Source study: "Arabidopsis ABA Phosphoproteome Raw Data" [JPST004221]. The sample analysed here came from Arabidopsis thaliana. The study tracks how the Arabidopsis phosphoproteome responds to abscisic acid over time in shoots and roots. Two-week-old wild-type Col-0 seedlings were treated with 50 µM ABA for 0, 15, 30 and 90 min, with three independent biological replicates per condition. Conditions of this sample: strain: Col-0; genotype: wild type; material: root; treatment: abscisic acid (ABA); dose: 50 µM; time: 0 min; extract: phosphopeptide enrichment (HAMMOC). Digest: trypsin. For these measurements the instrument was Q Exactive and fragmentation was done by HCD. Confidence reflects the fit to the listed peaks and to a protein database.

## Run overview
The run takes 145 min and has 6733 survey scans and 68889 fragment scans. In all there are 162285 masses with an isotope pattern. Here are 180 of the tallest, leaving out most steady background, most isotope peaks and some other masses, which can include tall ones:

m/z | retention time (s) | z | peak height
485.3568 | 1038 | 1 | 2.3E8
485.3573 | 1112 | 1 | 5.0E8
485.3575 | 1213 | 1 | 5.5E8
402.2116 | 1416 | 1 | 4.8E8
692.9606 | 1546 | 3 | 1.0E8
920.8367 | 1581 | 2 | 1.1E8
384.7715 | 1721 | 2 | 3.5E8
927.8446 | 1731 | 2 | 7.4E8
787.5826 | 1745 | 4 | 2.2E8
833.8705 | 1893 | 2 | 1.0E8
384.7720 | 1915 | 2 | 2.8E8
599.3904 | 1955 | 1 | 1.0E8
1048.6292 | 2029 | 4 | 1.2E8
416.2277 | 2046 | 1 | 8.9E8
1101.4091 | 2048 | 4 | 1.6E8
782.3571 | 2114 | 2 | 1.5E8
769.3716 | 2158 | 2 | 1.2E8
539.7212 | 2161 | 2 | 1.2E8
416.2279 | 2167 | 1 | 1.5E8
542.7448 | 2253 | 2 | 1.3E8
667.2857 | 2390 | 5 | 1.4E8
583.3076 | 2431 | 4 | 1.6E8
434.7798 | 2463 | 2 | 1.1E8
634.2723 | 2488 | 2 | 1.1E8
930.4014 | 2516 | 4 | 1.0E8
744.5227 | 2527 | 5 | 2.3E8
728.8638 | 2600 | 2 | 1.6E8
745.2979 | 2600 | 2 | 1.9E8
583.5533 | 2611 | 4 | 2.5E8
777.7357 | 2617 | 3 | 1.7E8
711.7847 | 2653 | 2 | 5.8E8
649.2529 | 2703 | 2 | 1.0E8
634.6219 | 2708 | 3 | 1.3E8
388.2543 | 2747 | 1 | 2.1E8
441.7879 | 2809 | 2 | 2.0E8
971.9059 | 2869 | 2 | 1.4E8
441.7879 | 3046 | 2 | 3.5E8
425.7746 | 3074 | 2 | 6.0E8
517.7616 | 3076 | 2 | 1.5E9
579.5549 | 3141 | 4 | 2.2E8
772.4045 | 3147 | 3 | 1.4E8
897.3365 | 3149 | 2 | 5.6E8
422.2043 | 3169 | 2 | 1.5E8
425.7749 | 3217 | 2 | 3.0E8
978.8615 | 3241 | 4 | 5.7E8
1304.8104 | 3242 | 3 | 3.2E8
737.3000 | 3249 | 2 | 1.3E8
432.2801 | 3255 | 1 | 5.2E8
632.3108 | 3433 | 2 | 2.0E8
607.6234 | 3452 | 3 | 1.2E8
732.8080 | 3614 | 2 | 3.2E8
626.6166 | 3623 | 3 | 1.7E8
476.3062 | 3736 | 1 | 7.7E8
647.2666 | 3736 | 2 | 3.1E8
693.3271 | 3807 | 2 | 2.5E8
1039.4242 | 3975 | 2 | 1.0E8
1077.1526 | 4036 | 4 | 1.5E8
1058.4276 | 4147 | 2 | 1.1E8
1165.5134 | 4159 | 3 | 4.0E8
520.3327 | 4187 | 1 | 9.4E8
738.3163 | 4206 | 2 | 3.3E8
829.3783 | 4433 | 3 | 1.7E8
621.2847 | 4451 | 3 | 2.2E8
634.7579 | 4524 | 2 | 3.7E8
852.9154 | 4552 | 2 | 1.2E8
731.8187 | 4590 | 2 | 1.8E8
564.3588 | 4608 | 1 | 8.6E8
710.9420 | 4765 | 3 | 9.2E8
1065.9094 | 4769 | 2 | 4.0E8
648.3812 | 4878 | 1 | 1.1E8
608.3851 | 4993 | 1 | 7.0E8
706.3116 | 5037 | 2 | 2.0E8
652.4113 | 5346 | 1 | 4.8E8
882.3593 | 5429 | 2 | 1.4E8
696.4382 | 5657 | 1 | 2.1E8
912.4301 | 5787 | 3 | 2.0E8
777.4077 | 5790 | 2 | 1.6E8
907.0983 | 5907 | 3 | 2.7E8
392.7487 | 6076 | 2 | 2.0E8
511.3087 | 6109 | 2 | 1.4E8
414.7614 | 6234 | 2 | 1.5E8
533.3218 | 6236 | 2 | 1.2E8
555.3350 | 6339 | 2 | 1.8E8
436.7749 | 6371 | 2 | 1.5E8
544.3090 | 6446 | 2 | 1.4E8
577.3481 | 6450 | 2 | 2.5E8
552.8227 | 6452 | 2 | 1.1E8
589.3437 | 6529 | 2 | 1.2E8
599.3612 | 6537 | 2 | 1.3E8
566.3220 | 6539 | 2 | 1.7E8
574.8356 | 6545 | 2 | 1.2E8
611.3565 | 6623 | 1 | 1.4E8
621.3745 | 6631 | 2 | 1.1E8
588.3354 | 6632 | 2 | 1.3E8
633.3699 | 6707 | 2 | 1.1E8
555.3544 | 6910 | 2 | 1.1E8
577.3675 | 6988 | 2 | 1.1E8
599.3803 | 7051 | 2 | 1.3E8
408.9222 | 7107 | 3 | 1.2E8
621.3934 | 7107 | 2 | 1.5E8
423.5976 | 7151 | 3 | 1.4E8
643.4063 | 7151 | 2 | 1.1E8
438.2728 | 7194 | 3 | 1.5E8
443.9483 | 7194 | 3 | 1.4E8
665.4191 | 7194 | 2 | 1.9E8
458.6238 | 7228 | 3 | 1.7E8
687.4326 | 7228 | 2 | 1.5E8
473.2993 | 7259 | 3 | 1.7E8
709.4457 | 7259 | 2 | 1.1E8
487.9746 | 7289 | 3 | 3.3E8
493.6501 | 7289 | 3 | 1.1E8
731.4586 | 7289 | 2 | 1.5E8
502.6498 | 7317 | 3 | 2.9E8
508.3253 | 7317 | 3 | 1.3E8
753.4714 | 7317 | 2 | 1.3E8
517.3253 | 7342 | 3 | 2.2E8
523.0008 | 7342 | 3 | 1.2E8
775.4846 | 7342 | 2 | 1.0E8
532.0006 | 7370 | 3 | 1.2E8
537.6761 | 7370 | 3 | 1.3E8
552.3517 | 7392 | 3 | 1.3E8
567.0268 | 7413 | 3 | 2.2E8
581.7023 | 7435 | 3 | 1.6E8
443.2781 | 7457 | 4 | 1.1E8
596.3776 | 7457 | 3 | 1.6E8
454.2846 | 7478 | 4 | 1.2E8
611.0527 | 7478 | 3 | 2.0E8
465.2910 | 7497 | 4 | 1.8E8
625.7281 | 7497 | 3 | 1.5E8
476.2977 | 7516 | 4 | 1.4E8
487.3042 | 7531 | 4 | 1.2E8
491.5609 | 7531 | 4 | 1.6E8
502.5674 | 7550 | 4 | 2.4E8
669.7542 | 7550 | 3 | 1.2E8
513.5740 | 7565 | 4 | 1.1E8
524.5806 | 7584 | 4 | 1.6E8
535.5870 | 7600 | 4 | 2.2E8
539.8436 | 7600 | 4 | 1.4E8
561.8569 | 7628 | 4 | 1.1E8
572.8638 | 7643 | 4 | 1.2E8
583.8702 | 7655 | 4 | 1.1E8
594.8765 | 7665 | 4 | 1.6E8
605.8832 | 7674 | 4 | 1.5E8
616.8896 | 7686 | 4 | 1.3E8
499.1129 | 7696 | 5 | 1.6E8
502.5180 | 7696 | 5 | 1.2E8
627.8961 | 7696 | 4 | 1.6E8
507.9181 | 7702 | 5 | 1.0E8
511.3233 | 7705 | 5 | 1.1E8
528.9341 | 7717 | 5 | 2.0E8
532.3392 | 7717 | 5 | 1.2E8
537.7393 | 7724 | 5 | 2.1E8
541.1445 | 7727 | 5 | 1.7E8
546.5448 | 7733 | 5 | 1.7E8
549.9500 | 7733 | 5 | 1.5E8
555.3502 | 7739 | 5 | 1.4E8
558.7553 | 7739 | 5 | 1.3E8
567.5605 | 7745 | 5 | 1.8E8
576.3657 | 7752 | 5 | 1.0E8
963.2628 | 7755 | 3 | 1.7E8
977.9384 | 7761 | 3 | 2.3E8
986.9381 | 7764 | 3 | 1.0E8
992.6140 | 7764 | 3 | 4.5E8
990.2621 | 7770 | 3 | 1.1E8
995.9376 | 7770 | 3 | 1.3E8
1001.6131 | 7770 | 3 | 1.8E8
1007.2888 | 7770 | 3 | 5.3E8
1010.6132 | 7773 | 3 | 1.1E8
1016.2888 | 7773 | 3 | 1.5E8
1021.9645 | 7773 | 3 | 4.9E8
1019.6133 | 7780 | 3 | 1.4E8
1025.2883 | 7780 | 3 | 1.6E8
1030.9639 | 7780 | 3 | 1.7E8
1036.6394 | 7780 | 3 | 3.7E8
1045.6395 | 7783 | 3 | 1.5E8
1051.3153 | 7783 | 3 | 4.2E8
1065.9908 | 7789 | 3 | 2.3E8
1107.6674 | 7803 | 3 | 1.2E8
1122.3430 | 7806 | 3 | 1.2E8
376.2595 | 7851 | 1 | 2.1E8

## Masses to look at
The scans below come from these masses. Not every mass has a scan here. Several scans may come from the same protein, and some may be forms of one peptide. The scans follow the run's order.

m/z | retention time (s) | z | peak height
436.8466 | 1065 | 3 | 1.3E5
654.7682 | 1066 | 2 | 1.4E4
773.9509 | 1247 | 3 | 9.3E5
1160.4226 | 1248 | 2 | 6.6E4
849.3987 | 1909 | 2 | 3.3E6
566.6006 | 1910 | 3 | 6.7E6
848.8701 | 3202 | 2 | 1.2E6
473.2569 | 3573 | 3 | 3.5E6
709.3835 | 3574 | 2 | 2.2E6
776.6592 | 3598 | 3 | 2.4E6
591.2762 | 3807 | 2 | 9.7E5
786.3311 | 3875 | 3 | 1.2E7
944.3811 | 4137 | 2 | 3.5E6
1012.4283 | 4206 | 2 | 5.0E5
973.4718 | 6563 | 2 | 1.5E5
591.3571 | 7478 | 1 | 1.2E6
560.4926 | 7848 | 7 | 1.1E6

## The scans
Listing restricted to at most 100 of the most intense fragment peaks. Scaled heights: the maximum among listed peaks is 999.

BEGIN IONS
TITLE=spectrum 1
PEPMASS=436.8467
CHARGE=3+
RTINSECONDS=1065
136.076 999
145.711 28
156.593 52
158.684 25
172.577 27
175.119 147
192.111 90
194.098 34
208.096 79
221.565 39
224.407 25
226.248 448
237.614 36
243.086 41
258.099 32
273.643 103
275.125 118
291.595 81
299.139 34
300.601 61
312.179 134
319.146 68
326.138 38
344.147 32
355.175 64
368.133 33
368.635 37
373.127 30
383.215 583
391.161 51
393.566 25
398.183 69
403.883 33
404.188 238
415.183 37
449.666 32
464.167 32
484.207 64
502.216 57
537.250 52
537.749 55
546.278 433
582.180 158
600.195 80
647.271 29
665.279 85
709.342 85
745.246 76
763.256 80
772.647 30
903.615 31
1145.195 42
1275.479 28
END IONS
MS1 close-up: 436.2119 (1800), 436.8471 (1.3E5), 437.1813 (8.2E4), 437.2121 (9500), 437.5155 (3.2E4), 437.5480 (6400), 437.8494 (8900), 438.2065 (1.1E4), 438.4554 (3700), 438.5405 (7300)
Candidate sequences:
1. HHS[Phospho]ASYYAHR (confidence 99%)
Source protein: hypothetical protein (At4g05220, A0A178V3B5)
Peak identities: 136.076 imm(Y) | 383.215 y3 | 546.278 y4 | 404.188 parent-H3PO4^3 | 582.180 b5-H2O | 175.119 y1 | 312.179 y2 | 275.125 b2 | 273.643 y4^2 | 192.111 y3^2 | 665.279 b6-H3PO4 | 709.342 y5 | 291.595 b5-H2O^2 | 763.256 b6 | 600.195 b5 | 208.096 b4-H3PO4^2 | 745.246 b6-H2O | 355.175 y5^2 | 300.601 b5^2 | 502.216 b5-H3PO4 | 537.749 y9-H3PO4^2+i | 156.593 y2^2 | 537.250 y9-H3PO4^2 | 391.161 y9^3 | 221.565 b3^2 | 415.183 b4-H3PO4 | 344.147 b3-H3PO4 | 373.127 b6-H2O^2 | 172.577 b3-H3PO4^2

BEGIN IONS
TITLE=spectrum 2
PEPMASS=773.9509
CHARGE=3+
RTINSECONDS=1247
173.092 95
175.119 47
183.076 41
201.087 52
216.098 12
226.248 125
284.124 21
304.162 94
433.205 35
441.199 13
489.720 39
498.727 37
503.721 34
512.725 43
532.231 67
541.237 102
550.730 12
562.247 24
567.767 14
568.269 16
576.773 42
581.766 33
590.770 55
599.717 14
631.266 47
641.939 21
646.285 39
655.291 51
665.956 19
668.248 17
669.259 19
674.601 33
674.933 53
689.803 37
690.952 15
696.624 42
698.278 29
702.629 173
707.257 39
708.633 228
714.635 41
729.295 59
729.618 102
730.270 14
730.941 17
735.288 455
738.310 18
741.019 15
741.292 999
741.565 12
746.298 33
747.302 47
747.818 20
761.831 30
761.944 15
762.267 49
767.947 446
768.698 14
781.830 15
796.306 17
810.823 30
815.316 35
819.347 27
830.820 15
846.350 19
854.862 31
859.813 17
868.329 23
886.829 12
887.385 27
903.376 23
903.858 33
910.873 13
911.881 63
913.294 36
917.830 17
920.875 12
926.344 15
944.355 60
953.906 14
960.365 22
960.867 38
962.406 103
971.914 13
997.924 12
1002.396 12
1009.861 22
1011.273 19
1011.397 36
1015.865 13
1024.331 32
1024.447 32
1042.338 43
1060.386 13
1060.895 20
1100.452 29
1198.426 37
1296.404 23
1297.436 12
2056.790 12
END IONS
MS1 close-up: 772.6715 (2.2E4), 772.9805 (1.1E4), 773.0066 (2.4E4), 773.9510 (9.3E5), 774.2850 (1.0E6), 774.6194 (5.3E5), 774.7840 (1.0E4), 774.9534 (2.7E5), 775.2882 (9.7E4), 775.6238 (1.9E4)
Candidate sequences:
1. EATNADREHGVES[Phospho]DS[Phospho]EEER (confidence 99%)
Source protein: FACT complex subunit SPT16 (SPT16, O82491)
Peak identities: 741.292 parent-H3PO4^3 | 767.947 parent-H2O^3 | 541.237 b10^2 | 173.092 a2 | 304.162 y2 | 532.231 b10-H2O^2 | 590.770 b11^2 | 201.087 b2 | 655.291 b12^2 | 631.266 y5-H3PO4 | 175.119 y1 | 1042.338 y8-H3PO4 | 512.725 b9^2 | 183.076 b2-H2O | 646.285 b12-H2O^2 | 707.257 y17^3 | 960.867 y16-H3PO4^2 | 1198.426 y10-H3PO4 | 689.803 b13-H3PO4^2 | 1011.397 y17-H3PO4^2 | 913.294 y7-H3PO4 | 433.205 y3 | 503.721 b9-H2O^2 | 581.766 b11-H2O^2 | 903.858 y15-H3PO4^2 | 746.298 y6-H3PO4 | 1024.447 b9 | 810.823 y13-H3PO4^2 | 887.385 b8 | 562.247 y4 | 868.329 y14-H3PO4^2 | 1296.404 y10 | 1009.861 y16^2 | 284.124 b3-H2O | 1060.895 y17^2+i | 1011.273 y7 | 730.941 y18^3 | 859.813 y13^2 | 796.306 b14^2 | 668.248 y11-H3PO4^2 | 830.820 b15-H3PO4^2 | 599.717 y10-H3PO4^2 | 1060.386 y17^2 | 216.098 int. TN

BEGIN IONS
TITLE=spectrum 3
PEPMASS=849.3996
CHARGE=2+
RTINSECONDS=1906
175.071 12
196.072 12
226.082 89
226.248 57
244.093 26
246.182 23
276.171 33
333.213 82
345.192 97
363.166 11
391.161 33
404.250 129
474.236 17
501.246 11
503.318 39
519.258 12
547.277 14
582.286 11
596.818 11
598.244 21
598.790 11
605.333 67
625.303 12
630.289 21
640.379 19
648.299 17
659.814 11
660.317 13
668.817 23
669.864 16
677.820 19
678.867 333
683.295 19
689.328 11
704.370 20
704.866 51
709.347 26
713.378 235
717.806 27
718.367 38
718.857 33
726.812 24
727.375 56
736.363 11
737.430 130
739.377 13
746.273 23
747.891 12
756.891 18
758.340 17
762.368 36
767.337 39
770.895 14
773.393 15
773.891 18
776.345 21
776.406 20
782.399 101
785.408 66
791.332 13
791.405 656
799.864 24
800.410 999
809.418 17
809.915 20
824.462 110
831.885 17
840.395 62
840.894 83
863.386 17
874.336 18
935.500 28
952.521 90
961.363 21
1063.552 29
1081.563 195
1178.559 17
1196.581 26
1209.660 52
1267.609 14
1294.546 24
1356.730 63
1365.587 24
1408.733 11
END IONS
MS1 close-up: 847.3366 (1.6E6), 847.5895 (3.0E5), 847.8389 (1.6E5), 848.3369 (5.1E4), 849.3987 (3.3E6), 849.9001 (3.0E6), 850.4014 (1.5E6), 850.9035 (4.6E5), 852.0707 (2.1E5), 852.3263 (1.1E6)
Candidate sequences:
1. SSS[Phospho]FKEQSPHVASVK (confidence 99%)
Source protein: hypothetical protein (AT9943_LOCUS14216, A0A7G2EUI3)
Peak identities: 800.410 parent-H3PO4^2 | 678.867 y12^2 | 713.378 y13-H3PO4^2 | 1081.563 y10 | 737.430 y7 | 404.250 y4 | 824.462 y8 | 952.521 y9 | 840.894 parent-H2O^2+i | 333.213 y3 | 605.333 y11^2 | 1356.730 y12 | 840.395 parent-H2O^2 | 1209.660 y11 | 503.318 y5 | 767.337 b14-H2O^2 | 762.368 y13^2 | 276.171 int. FK | 391.161 b4-H3PO4 | 1063.552 y10-H2O | 935.500 y9-NH3 | 717.806 b13-H2O^2 | 244.093 b3-H3PO4 | 1294.546 b11 | 726.812 b13^2 | 1365.587 b12 | 746.273 b6 | 246.182 y2 | 961.363 b8 | 598.244 b10^2 | 776.345 b14^2 | 677.820 b13-H3PO4^2 | 640.379 y6 | 683.295 b12^2 | 756.891 y14-H3PO4^2 | 874.336 b7 | 648.299 b6-H3PO4 | 863.386 b8-H3PO4 | 669.864 y12-H2O^2 | 1267.609 b12-H3PO4 | 175.071 b2 | 519.258 b5-H3PO4 | 598.790 b11-H3PO4^2 | 596.818 y11-NH3^2

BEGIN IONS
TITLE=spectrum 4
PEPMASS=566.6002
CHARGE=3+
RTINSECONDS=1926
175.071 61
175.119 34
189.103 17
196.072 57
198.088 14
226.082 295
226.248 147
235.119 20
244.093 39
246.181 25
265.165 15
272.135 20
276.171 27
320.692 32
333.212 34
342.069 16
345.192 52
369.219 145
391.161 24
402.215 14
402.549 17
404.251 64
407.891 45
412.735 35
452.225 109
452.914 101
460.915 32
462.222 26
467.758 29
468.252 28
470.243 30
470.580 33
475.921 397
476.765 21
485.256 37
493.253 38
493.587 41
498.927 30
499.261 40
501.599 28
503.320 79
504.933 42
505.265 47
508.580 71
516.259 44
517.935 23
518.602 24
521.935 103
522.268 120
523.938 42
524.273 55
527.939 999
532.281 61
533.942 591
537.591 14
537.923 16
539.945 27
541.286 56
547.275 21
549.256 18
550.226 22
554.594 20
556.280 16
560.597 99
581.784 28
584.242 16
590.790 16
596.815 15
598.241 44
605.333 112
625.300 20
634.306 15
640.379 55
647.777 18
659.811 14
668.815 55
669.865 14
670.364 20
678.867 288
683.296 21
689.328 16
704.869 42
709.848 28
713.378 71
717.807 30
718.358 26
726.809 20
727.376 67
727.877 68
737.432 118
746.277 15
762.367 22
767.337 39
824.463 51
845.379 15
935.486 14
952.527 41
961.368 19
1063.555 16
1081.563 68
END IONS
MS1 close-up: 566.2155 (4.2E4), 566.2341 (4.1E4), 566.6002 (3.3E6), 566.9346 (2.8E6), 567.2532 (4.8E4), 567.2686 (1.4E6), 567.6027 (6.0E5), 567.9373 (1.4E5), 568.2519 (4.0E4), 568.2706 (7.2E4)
Same neutral mass as scan 3, in a different charge state and at about the same time. Recurring here: scan 3's y6, y7, y8, y9, y10, y11^2, y12^2 and y13^2.
Candidate sequences:
1. SSS[Phospho]FKEQSPHVASVK (confidence 99%)
Source protein: hypothetical protein (AT9943_LOCUS14216, A0A7G2EUI3)
Peak identities: 533.942 parent-H3PO4^3 | 678.867 y12^2 | 369.219 y7^2 | 737.432 y7 | 605.333 y11^2 | 452.914 y12^3 | 560.597 parent-H2O^3 | 503.320 y5 | 508.580 y13^3 | 713.378 y13-H3PO4^2 | 1081.563 y10 | 404.251 y4 | 532.281 y10-H2O^2 | 175.071 b2 | 541.286 y10^2 | 640.379 y6 | 824.463 y8 | 598.241 b10^2 | 952.527 y9 | 244.093 b3-H3PO4 | 767.337 b14-H2O^2 | 412.735 y8^2 | 333.212 y3 | 320.692 y6^2 | 717.807 b13-H2O^2 | 467.758 y9-H2O^2 | 468.252 y9-NH3^2 | 276.171 int. FK | 246.181 y2 | 391.161 b4-H3PO4 | 762.367 y13^2 | 683.296 b12^2 | 476.765 y9^2 | 726.809 b13^2 | 235.119 int. PH | 670.364 y12-H2O^2+i | 961.368 b8 | 549.256 b10-H3PO4^2 | 647.777 b11^2 | 537.923 y14^3+i | 1063.555 y10-H2O | 342.069 b3 | 634.306 b12-H3PO4^2 | 746.277 b6 | 596.815 y11-NH3^2 | 669.865 y12-H2O^2 | 537.591 y14^3 | 935.486 y9-NH3

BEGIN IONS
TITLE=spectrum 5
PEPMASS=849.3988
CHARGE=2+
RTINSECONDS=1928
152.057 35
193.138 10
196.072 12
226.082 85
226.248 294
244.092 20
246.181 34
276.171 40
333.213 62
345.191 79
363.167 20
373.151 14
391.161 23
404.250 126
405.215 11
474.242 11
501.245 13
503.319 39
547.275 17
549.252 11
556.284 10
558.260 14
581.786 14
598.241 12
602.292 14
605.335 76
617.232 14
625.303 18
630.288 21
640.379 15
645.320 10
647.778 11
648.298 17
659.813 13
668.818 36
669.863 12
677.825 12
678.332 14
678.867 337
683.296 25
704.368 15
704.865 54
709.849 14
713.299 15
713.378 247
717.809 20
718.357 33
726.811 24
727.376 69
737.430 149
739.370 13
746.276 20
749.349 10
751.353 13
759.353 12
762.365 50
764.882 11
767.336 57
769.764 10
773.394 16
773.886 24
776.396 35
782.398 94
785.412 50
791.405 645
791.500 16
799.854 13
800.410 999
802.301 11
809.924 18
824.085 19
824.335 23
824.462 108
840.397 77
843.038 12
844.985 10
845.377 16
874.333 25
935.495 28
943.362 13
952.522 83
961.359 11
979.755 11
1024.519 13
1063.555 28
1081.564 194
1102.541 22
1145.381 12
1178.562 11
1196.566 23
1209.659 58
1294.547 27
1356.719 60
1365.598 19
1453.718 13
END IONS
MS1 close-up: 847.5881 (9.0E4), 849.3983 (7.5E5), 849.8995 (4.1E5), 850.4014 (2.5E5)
Same precursor as scan 3 and at about the same time. The peaks in common include scan 3's y8, y9, y10, y11, y11^2, y12, y12^2 and y13^2.
Candidate sequences:
1. SSS[Phospho]FKEQSPHVASVK (confidence 99%)
Source protein: hypothetical protein (AT9943_LOCUS14216, A0A7G2EUI3)
Peak identities: 800.410 parent-H3PO4^2 | 678.867 y12^2 | 713.378 y13-H3PO4^2 | 1081.564 y10 | 737.430 y7 | 404.250 y4 | 824.462 y8 | 952.522 y9 | 840.397 parent-H2O^2 | 605.335 y11^2 | 333.213 y3 | 1356.719 y12 | 1209.659 y11 | 767.336 b14-H2O^2 | 762.365 y13^2 | 276.171 int. FK | 503.319 y5 | 246.181 y2 | 935.495 y9-NH3 | 1063.555 y10-H2O | 1294.547 b11 | 683.296 b12^2 | 874.333 b7 | 726.811 b13^2 | 391.161 b4-H3PO4 | 1196.566 b11-H3PO4 | 746.276 b6 | 244.092 b3-H3PO4 | 717.809 b13-H2O^2 | 648.298 b6-H3PO4 | 640.379 y6 | 617.232 b5 | 678.332 b13-H3PO4^2+i | 1453.718 b14-H3PO4 | 943.362 b8-H2O | 677.825 b13-H3PO4^2 | 598.241 b10^2 | 669.863 y12-H2O^2 | 961.359 b8 | 405.215 int. FKE | 647.778 b11^2 | 549.252 b10-H3PO4^2

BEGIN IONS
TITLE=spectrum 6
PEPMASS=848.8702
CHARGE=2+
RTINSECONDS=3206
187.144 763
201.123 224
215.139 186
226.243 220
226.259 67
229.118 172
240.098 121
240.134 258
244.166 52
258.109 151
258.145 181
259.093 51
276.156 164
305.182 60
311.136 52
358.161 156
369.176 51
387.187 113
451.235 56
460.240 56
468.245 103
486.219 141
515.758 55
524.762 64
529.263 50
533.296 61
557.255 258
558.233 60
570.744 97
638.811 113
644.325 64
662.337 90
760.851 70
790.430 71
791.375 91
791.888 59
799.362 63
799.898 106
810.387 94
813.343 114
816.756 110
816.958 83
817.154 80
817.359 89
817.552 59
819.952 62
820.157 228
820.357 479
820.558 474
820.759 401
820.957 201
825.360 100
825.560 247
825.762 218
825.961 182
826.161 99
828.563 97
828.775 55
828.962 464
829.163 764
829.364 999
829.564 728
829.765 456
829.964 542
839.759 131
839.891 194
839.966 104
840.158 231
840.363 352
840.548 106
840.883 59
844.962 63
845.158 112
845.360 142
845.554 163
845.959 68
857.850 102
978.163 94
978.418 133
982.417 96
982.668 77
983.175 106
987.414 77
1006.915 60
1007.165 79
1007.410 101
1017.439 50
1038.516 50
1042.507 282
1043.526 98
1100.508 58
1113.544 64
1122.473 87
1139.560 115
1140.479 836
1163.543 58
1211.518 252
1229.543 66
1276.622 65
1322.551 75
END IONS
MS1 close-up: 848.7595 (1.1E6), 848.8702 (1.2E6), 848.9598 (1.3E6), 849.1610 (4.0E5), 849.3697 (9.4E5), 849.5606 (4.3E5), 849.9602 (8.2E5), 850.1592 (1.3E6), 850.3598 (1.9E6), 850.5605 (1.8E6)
Candidate sequences:
1. DIEQAPTESDSLS[Phospho]PK (confidence 75%)
2. DIEQAPTESDS[Phospho]LSPK (confidence 10%)
3. DIEQAPTES[Phospho]DSLSPK (confidence 5%)
Source protein: hypothetical protein (AT9943_LOCUS14216, A0A7G2EUI3)
Peak identities, taking the likeliest candidate: 1140.479 y10 | 840.363 parent-NH3^2 | 1042.507 y10-H3PO4 | 557.255 b5 | 1211.518 y11 | 201.123 a2 | 229.118 b2 | 358.161 b3 | 486.219 b4 | 813.343 y7 | 570.744 y10^2 | 1122.473 y10-H2O | 1322.551 y12-NH3 | 1113.544 y11-H3PO4 | 244.166 y2 | 529.263 a5

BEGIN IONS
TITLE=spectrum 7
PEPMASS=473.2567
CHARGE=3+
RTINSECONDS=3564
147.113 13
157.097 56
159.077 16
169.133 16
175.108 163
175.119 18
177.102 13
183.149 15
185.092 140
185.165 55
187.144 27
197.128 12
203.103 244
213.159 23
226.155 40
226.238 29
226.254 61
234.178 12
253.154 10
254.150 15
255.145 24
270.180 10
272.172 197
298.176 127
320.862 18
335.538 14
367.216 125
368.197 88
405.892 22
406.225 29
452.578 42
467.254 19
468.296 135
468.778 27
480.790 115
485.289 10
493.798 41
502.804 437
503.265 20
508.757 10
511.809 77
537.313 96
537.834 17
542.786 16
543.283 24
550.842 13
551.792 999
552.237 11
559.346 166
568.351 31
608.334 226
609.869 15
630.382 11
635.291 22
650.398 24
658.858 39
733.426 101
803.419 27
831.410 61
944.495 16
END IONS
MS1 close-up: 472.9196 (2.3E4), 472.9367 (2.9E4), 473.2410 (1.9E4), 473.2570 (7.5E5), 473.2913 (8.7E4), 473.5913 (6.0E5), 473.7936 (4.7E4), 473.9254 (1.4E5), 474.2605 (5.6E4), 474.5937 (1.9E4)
Candidate sequences:
1. TTIPIRTS[Phospho]PVPR (confidence 99%)
Source protein: hypothetical protein (At4g05220, A0A178V3B5)
Peak identities: 551.792 y9^2 | 502.804 y9-H3PO4^2 | 203.103 b2 | 608.334 y10^2 | 272.172 y2 | 559.346 y10-H3PO4^2 | 175.108 a2 | 185.092 b2-H2O | 468.296 y4 | 298.176 b3-H2O | 537.313 y5-H3PO4 | 368.197 y9^3 | 658.858 y11^2 | 406.225 y10^3+i | 255.145 y2-NH3 | 543.283 y9-NH3^2 | 635.291 y5 | 405.892 y10^3 | 503.265 y8^2 | 467.254 parent-H2O^3 | 175.119 y1 | 542.786 y9-H2O^2 | 169.133 int. PV-CO | 609.869 y11-H3PO4^2 | 197.128 int. PV

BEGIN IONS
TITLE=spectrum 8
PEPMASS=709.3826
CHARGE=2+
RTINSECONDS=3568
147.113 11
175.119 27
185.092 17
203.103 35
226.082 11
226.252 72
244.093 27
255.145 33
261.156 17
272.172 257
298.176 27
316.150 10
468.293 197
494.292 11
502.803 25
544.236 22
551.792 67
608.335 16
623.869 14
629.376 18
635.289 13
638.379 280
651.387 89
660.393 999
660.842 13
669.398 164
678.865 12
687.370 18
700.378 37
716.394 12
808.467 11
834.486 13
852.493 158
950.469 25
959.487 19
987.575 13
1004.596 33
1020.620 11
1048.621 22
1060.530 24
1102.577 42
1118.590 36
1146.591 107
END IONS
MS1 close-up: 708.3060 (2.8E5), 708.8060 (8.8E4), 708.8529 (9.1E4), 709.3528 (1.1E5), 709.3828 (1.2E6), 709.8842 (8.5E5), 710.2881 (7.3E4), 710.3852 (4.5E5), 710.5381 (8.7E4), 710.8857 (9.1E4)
The same neutral mass as scan 7, at another charge and at about the same time. Shared peaks include that scan's b2, y1, y2, y4, y5, y9^2 and y10^2.
Candidate sequences:
1. TTIPIRTS[Phospho]PVPR (confidence 98%)
Source protein: hypothetical protein (At4g05220, A0A178V3B5)
Peak identities: 660.393 parent-H3PO4^2 | 272.172 y2 | 468.293 y4 | 852.493 b8-H3PO4 | 1146.591 b10 | 551.792 y9^2 | 1102.577 y9 | 700.378 parent-H2O^2 | 1118.590 a10 | 203.103 b2 | 1004.596 y9-H3PO4 | 255.145 y2-NH3 | 298.176 b3-H2O | 175.119 y1 | 950.469 b8 | 502.803 y9-H3PO4^2 | 1048.621 b10-H3PO4 | 185.092 b2-H2O | 608.335 y10^2 | 635.289 y5

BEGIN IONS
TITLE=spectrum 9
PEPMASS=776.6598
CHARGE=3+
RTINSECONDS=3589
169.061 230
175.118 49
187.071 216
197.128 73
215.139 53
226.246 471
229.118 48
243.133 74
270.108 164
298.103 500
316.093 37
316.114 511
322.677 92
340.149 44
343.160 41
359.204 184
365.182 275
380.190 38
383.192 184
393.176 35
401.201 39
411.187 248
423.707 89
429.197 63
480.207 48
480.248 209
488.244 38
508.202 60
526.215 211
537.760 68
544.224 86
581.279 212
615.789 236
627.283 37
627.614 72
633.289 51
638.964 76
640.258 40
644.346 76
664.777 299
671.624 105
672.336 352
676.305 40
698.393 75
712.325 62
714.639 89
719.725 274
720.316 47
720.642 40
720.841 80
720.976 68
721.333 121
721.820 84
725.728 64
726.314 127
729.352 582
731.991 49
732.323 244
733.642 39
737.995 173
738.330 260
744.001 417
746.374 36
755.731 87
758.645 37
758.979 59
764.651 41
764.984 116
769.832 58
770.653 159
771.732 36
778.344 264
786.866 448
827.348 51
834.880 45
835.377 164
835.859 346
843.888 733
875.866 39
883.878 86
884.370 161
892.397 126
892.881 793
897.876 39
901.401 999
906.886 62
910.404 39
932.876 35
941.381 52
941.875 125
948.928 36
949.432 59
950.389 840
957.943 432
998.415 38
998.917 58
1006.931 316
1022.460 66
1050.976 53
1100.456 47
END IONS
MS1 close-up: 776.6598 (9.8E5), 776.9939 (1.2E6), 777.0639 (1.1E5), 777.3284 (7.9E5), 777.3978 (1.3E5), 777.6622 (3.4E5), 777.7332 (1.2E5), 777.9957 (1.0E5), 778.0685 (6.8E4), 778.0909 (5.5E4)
Candidate sequences:
1. EGELDNDNLS[Phospho]SDLSDREPSR (confidence 95%)
Source protein: a variant or close relative of hypothetical protein (AT9943_LOCUS14216, A0A7G2EUI3)
Peak identities: 901.401 y16-H3PO4^2 | 950.389 y16^2 | 892.881 y15^2 | 843.888 y15-H3PO4^2 | 729.352 y13-H3PO4^2 | 316.114 b3 | 298.103 b3-H2O | 786.866 y14-H3PO4^2 | 957.943 y17-H3PO4^2 | 744.001 parent-H3PO4^3 | 672.336 y12-H3PO4^2 | 835.859 y14^2 | 1006.931 y17^2 | 664.777 y11^2 | 778.344 y13^2 | 411.187 b4-H2O | 615.789 y11-H3PO4^2 | 169.061 b2-H2O | 187.071 b2 | 581.279 y10^2 | 526.215 b5-H2O | 480.248 y8^2 | 359.204 y3 | 884.370 y15-NH3^2 | 770.653 parent-H2O^3 | 941.875 y16-NH3^2 | 671.624 y17^3 | 322.677 y5^2 | 714.639 y18^3 | 423.707 y7^2 | 544.224 b5 | 883.878 y15-H2O^2 | 644.346 y5 | 243.133 int. EL | 537.760 y9^2 | 1022.460 y18-H3PO4^2 | 429.197 b4 | 998.917 y17-NH3^2+i | 769.832 y13-NH3^2 | 215.139 int. EL-CO | 1050.976 y19-H3PO4^2 | 941.381 y16-H2O^2 | 827.348 y14-NH3^2 | 175.118 y1 | 229.118 int. LD | 343.160 int. LDN | 640.258 b6-H2O | 733.642 y19^3 | 401.201 a4 | 380.190 y6^2 | 998.415 y17-NH3^2 | 488.244 y4

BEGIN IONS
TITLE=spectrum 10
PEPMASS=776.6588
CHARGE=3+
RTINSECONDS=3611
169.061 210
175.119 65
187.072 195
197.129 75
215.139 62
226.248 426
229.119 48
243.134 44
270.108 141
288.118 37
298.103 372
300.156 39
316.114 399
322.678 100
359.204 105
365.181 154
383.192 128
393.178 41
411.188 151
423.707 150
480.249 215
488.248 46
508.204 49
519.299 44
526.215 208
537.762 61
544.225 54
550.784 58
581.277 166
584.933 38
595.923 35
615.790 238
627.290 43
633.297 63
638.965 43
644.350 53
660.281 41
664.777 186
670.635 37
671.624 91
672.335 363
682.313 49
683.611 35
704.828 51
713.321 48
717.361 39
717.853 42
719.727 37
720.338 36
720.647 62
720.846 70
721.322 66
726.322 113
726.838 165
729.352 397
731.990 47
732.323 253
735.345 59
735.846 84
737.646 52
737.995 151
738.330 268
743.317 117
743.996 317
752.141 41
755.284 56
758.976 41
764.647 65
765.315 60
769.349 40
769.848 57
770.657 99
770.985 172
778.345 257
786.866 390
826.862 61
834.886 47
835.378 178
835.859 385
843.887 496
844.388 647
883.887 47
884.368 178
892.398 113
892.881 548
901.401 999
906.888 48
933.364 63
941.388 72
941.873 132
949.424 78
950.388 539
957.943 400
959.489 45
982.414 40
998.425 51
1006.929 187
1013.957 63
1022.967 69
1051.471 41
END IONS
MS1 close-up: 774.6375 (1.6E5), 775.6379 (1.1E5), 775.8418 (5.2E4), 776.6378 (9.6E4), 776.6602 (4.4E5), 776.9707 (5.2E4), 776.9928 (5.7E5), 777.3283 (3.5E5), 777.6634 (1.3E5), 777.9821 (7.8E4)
The same precursor as scan 9 and at about the same time. Recurring here: scan 9's y10^2, y11^2, y13^2, y14^2, y15^2, y16^2, y17^2 and y17^3.
Candidate sequences:
1. EGELDNDNLS[Phospho]SDLSDREPSR (confidence 95%)
Source protein: a variant or close relative of hypothetical protein (AT9943_LOCUS14216, A0A7G2EUI3)
Peak identities: 901.401 y16-H3PO4^2 | 844.388 y15-H3PO4^2+i | 892.881 y15^2 | 950.388 y16^2 | 843.887 y15-H3PO4^2 | 957.943 y17-H3PO4^2 | 316.114 b3 | 729.352 y13-H3PO4^2 | 786.866 y14-H3PO4^2 | 835.859 y14^2 | 298.103 b3-H2O | 672.335 y12-H3PO4^2 | 743.996 parent-H3PO4^3 | 778.345 y13^2 | 615.790 y11-H3PO4^2 | 480.249 y8^2 | 169.061 b2-H2O | 526.215 b5-H2O | 187.072 b2 | 1006.929 y17^2 | 664.777 y11^2 | 884.368 y15-NH3^2 | 770.985 parent-NH3^3 | 581.277 y10^2 | 411.188 b4-H2O | 423.707 y7^2 | 941.873 y16-NH3^2 | 359.204 y3 | 322.678 y5^2 | 770.657 parent-H2O^3 | 671.624 y17^3 | 941.388 y16-H2O^2 | 721.322 y12^2 | 175.119 y1 | 215.139 int. EL-CO | 537.762 y9^2 | 755.284 b7-H2O | 544.225 b5 | 644.350 y5 | 998.425 y17-NH3^2 | 229.119 int. LD | 488.248 y4 | 959.489 y8 | 243.134 int. EL | 982.414 b9-H2O | 300.156 int. GEL | 288.118 a3

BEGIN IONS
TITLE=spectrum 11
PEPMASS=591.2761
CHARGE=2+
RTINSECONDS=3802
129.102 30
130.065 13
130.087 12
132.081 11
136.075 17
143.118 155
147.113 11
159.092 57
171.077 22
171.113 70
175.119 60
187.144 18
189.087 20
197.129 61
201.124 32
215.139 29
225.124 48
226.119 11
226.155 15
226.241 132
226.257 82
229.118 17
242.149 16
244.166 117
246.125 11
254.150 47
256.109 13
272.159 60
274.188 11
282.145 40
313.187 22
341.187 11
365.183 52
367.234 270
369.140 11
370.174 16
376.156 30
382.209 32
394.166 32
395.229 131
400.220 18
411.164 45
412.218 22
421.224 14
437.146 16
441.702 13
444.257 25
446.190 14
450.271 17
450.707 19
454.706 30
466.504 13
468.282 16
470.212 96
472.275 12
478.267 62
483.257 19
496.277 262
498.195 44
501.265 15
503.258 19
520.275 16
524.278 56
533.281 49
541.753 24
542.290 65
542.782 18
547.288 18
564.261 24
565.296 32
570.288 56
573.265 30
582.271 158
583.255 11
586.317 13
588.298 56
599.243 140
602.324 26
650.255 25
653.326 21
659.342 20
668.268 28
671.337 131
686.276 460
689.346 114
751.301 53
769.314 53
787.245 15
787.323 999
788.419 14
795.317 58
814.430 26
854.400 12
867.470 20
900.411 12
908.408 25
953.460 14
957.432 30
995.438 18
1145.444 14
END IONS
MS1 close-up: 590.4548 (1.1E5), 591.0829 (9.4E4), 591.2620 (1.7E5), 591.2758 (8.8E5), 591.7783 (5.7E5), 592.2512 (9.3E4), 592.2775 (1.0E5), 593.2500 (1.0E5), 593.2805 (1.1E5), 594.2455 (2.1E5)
Candidate sequences:
1. [Gln->pyro-Glu]-QIGLTSTSS[Phospho]PK (confidence 98%)
Source protein: hypothetical protein (AT9943_LOCUS14216, A0A7G2EUI3)
Peak identities: 787.323 y7 | 686.276 y6 | 367.234 a4 | 496.277 b5 | 582.271 parent-H2O^2 | 143.118 int. IG-CO | 599.243 y5 | 395.229 b4 | 244.166 y2 | 689.346 y7-H3PO4 | 470.212 y9-H2O^2 | 171.113 int. IG | 542.290 parent-H3PO4^2 | 478.267 b5-H2O | 197.129 a2 | 272.159 int. GLT | 588.298 y6-H3PO4 | 769.314 y7-H2O | 225.124 b2 | 254.150 a3 | 411.164 y3 | 498.195 y4 | 282.145 b3 | 394.166 y7^2 | 565.296 b6-H2O | 957.432 y9 | 129.102 y1-H2O | 215.139 int. LT | 668.268 y6-H2O | 313.187 y3-H3PO4 | 171.077 int. TS-H2O | 189.087 int. TS | 450.707 y8^2 | 187.144 int. LT-CO | 400.220 y4-H3PO4 | 468.282 a5 | 501.265 y5-H3PO4 | 226.155 y2-H2O | 441.702 y8-H2O^2 | 130.087 y1-NH3 | 900.411 y8 | 147.113 y1

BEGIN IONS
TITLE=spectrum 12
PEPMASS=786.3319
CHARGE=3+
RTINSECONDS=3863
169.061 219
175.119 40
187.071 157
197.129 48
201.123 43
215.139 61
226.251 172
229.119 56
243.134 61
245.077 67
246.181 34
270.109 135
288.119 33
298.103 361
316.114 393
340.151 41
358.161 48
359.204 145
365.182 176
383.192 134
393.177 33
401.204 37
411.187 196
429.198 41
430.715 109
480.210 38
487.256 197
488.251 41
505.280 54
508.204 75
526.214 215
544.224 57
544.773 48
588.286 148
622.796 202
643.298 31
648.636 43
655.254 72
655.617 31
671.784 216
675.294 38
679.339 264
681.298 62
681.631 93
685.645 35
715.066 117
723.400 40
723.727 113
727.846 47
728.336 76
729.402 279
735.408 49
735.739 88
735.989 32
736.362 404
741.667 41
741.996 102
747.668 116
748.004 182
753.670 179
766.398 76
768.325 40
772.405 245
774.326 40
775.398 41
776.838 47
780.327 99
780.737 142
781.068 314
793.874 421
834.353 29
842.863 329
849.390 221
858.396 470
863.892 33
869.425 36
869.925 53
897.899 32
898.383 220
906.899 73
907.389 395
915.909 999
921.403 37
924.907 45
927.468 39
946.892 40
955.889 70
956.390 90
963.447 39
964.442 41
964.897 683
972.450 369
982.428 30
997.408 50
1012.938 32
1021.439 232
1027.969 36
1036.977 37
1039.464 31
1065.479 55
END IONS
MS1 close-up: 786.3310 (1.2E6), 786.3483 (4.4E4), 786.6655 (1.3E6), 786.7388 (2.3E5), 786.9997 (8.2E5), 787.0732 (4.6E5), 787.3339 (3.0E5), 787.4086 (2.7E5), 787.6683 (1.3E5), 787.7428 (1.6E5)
Candidate sequences:
1. EGELDEDNLS[Phospho]SDLSEREPSR (confidence 95%)
Source protein: hypothetical protein (AT9943_LOCUS14216, A0A7G2EUI3)
Peak identities: 915.909 y16-H3PO4^2 | 964.897 y16^2 | 858.396 y15-H3PO4^2 | 793.874 y14-H3PO4^2 | 736.362 y13-H3PO4^2 | 907.389 y15^2 | 316.114 b3 | 972.450 y17-H3PO4^2 | 298.103 b3-H2O | 842.863 y14^2 | 679.339 y12-H3PO4^2 | 1021.439 y17^2 | 898.383 y15-H2O^2 | 169.061 b2-H2O | 671.784 y11^2 | 526.214 b5-H2O | 622.796 y11-H3PO4^2 | 487.256 y8^2 | 411.187 b4-H2O | 753.670 parent-H3PO4^3 | 187.071 b2 | 588.286 y10^2 | 359.204 y3 | 430.715 y7^2 | 780.327 parent-H2O^3 | 681.631 y17^3+i | 956.390 y16-NH3^2 | 655.254 b6-H2O | 955.889 y16-H2O^2 | 245.077 int. DE | 681.298 y17^3 | 215.139 int. EL-CO | 243.134 int. EL | 544.224 b5 | 229.119 int. LD | 1065.479 y19-H3PO4^2 | 997.408 b9-H2O | 358.161 int. ELD | 544.773 y9^2 | 776.838 y13-NH3^2 | 201.123 int. LS | 340.151 int. ELD-H2O | 429.198 b4 | 488.251 y4 | 175.119 y1 | 1036.977 y18-H3PO4^2 | 401.204 a4 | 288.119 a3 | 834.353 y14-NH3^2

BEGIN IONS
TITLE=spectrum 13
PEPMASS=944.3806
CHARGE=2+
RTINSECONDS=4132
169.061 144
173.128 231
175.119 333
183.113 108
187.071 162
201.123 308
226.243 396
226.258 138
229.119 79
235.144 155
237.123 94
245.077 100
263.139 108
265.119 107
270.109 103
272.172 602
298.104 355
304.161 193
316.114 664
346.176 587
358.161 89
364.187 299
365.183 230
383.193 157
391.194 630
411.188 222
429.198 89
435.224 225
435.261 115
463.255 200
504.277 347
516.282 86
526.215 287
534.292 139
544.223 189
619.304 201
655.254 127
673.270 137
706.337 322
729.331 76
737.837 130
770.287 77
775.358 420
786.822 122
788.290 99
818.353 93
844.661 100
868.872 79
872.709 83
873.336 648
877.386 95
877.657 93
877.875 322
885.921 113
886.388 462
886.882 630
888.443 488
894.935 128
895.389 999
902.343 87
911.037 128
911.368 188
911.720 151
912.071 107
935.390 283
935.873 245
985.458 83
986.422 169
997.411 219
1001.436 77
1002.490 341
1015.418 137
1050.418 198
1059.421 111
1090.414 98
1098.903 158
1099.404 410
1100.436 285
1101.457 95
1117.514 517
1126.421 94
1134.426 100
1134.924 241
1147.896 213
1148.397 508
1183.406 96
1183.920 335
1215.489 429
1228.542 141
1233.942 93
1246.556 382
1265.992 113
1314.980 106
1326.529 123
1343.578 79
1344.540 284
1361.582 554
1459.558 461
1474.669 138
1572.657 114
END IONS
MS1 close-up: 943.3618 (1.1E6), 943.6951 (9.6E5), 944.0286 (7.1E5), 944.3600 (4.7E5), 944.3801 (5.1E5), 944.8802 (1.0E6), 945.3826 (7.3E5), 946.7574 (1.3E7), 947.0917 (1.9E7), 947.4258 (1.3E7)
Against scan 12, this peptide measures about 469.23 Da lighter. Recurring here: that scan's b2, b3, b4, b5 and y1. Shifted by that mass, divided by the ion's charge: scan 12's y17^2 to 786.822 (y13^2 here).
Candidate sequences:
1. EGELDEDNLS[Phospho]SDLSER (confidence 70%)
2. EGELDEDNLSS[Phospho]DLSER (confidence 30%)
Source protein: hypothetical protein (AT9943_LOCUS14216, A0A7G2EUI3)
Peak identities, taking the likeliest candidate: 895.389 parent-H3PO4^2 | 316.114 b3 | 873.336 y7 | 391.194 y3 | 1361.582 y12-H3PO4 | 1117.514 y10-H3PO4 | 888.443 y8-H3PO4 | 1459.558 y12 | 1215.489 y10 | 775.358 y7-H3PO4 | 1246.556 y11-H3PO4 | 298.104 b3-H2O | 504.277 y4 | 1002.490 y9-H3PO4 | 175.119 y1 | 706.337 y6 | 201.123 int. LS | 526.215 b5-H2O | 1344.540 y11 | 935.873 parent-NH3^2 | 173.128 int. LS-CO | 411.188 b4-H2O | 997.411 b9-H2O | 619.304 y5 | 304.161 y2 | 544.223 b5 | 986.422 y8 | 187.071 b2 | 169.061 b2-H2O | 1474.669 y13-H3PO4 | 673.270 b6 | 1015.418 b9 | 737.837 y13-H3PO4^2 | 655.254 b6-H2O | 1326.529 y11-H2O | 786.822 y13^2 | 1572.657 y13 | 183.113 int. LS-H2O | 245.077 int. DE | 788.290 b7 | 358.161 int. ELD | 429.198 b4 | 902.343 b8 | 229.119 int. LD | 770.287 b7-H2O

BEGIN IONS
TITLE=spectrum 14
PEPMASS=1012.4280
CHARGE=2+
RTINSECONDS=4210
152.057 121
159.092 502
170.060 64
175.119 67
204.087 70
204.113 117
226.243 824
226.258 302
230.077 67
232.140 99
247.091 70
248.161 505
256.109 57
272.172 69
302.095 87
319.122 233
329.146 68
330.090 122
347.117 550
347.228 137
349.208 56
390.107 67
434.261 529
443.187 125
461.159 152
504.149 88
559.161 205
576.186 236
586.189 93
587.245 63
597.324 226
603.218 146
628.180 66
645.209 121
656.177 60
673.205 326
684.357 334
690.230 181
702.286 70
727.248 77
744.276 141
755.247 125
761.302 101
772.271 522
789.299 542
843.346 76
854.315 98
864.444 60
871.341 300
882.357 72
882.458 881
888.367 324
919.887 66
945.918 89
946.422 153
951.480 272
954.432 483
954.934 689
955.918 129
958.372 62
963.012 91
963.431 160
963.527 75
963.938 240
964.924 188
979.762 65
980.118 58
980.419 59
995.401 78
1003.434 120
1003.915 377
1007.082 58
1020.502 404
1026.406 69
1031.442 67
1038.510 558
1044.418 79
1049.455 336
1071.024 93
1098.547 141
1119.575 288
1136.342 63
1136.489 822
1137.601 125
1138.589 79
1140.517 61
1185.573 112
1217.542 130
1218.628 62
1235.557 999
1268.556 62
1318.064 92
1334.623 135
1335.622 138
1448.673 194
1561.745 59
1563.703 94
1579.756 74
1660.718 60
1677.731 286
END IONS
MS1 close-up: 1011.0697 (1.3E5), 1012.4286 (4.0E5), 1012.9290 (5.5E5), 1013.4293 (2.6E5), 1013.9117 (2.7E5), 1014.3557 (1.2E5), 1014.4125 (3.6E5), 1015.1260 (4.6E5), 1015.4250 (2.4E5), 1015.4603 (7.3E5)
Candidate sequences:
1. WC[Carbamidomethyl]NDNVVSS[Phospho]PTSYSVTK (confidence 98%)
Source protein: hypothetical protein (AT9943_LOCUS12600, A0A7G2EQZ1)
Peak identities: 1235.557 y11 | 882.458 y8 | 1136.489 y10 | 1038.510 y10-H3PO4 | 347.117 b2 | 789.299 b6 | 434.261 y4 | 772.271 b6-NH3 | 248.161 y2 | 159.092 imm(W) | 1003.915 parent-NH3^2 | 1049.455 y9 | 684.357 y6 | 673.205 b5-NH3 | 888.367 b7 | 871.341 b7-NH3 | 1677.731 y15 | 951.480 y9-H3PO4 | 963.938 parent-H3PO4^2+i | 576.186 b4 | 319.122 a2 | 597.324 y5 | 559.161 b4-NH3 | 1448.673 y13 | 690.230 b5 | 963.431 parent-H3PO4^2 | 461.159 b3 | 1335.622 y12+i | 347.228 y3 | 1334.623 y12 | 1217.542 y11-H2O | 443.187 int. NDNV | 761.302 a6 | 1563.703 y14 | 504.149 int. C[Carbamidomethyl]NDN | 1044.418 b9-H3PO4 | 1579.756 y15-H3PO4 | 329.146 int. DNV | 390.107 int. C[Carbamidomethyl]ND | 1031.442 y9-H2O | 230.077 int. ND | 958.372 b8-NH3 | 1660.718 y15-NH3 | 864.444 y8-H2O

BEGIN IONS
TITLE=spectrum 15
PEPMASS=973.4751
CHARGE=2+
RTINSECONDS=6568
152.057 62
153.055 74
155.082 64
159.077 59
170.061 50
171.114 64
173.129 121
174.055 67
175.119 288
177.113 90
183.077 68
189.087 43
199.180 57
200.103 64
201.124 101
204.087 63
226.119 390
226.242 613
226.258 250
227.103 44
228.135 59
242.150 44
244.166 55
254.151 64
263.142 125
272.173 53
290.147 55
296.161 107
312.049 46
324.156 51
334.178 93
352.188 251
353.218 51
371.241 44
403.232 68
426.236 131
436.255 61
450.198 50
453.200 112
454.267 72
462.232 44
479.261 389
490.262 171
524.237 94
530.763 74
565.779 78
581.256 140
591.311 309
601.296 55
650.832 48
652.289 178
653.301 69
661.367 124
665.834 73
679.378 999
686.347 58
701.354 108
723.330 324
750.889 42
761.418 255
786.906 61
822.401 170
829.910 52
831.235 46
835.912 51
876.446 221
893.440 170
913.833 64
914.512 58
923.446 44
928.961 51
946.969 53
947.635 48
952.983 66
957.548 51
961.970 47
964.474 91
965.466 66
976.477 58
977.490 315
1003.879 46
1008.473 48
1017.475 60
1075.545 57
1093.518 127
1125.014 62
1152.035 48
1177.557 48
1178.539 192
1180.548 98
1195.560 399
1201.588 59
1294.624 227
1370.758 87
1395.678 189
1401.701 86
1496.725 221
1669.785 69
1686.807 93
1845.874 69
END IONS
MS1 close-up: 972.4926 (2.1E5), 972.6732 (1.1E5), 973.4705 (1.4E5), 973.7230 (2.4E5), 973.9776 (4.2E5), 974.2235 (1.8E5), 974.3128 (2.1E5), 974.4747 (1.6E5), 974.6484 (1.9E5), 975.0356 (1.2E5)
Candidate sequences: none found

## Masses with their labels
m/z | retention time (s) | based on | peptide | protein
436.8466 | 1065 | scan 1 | HHS[Phospho]ASYYAHR | hypothetical protein (A0A178V3B5)
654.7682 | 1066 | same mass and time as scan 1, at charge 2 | HHS[Phospho]ASYYAHR | hypothetical protein (A0A178V3B5)
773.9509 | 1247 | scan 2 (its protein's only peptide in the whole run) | EATNADREHGVES[Phospho]DS[Phospho]EEER | SPT16 (rests on one peptide)
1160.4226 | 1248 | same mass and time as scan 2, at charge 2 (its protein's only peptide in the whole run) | EATNADREHGVES[Phospho]DS[Phospho]EEER | SPT16 (rests on one peptide)
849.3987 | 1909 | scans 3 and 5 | SSS[Phospho]FKEQSPHVASVK | hypothetical protein (A0A7G2EUI3)
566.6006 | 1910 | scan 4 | SSS[Phospho]FKEQSPHVASVK | hypothetical protein (A0A7G2EUI3)
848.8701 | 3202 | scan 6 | DIEQAPTESDSLS[Phospho]PK (site uncertain) | hypothetical protein (A0A7G2EUI3)
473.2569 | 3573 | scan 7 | TTIPIRTS[Phospho]PVPR | hypothetical protein (A0A178V3B5)
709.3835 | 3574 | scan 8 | TTIPIRTS[Phospho]PVPR | hypothetical protein (A0A178V3B5)
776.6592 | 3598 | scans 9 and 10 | EGELDNDNLS[Phospho]SDLSDREPSR | a variant or close relative of hypothetical protein (A0A7G2EUI3)
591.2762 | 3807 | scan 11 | [Gln->pyro-Glu]-QIGLTSTSS[Phospho]PK | hypothetical protein (A0A7G2EUI3)
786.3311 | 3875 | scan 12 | EGELDEDNLS[Phospho]SDLSEREPSR | hypothetical protein (A0A7G2EUI3)
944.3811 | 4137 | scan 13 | EGELDEDNLS[Phospho]SDLSER (site uncertain) | hypothetical protein (A0A7G2EUI3)
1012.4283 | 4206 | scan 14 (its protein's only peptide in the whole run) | WC[Carbamidomethyl]NDNVVSS[Phospho]PTSYSVTK | hypothetical protein (A0A7G2EQZ1) (rests on one peptide)
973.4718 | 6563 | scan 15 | unlabelled | -
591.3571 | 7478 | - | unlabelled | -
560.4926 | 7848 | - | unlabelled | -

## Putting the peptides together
- Scans 1, 7 and 8: 2 peptides of hypothetical protein (At4g05220, A0A178V3B5). These scans cover residues 6-17 and 24-33 of its 226 residues.
- Scans 3, 4, 5, 6, 9, 10, 11, 12 and 13: 6 peptides of hypothetical protein (AT9943_LOCUS14216, A0A7G2EUI3) or of its close relatives.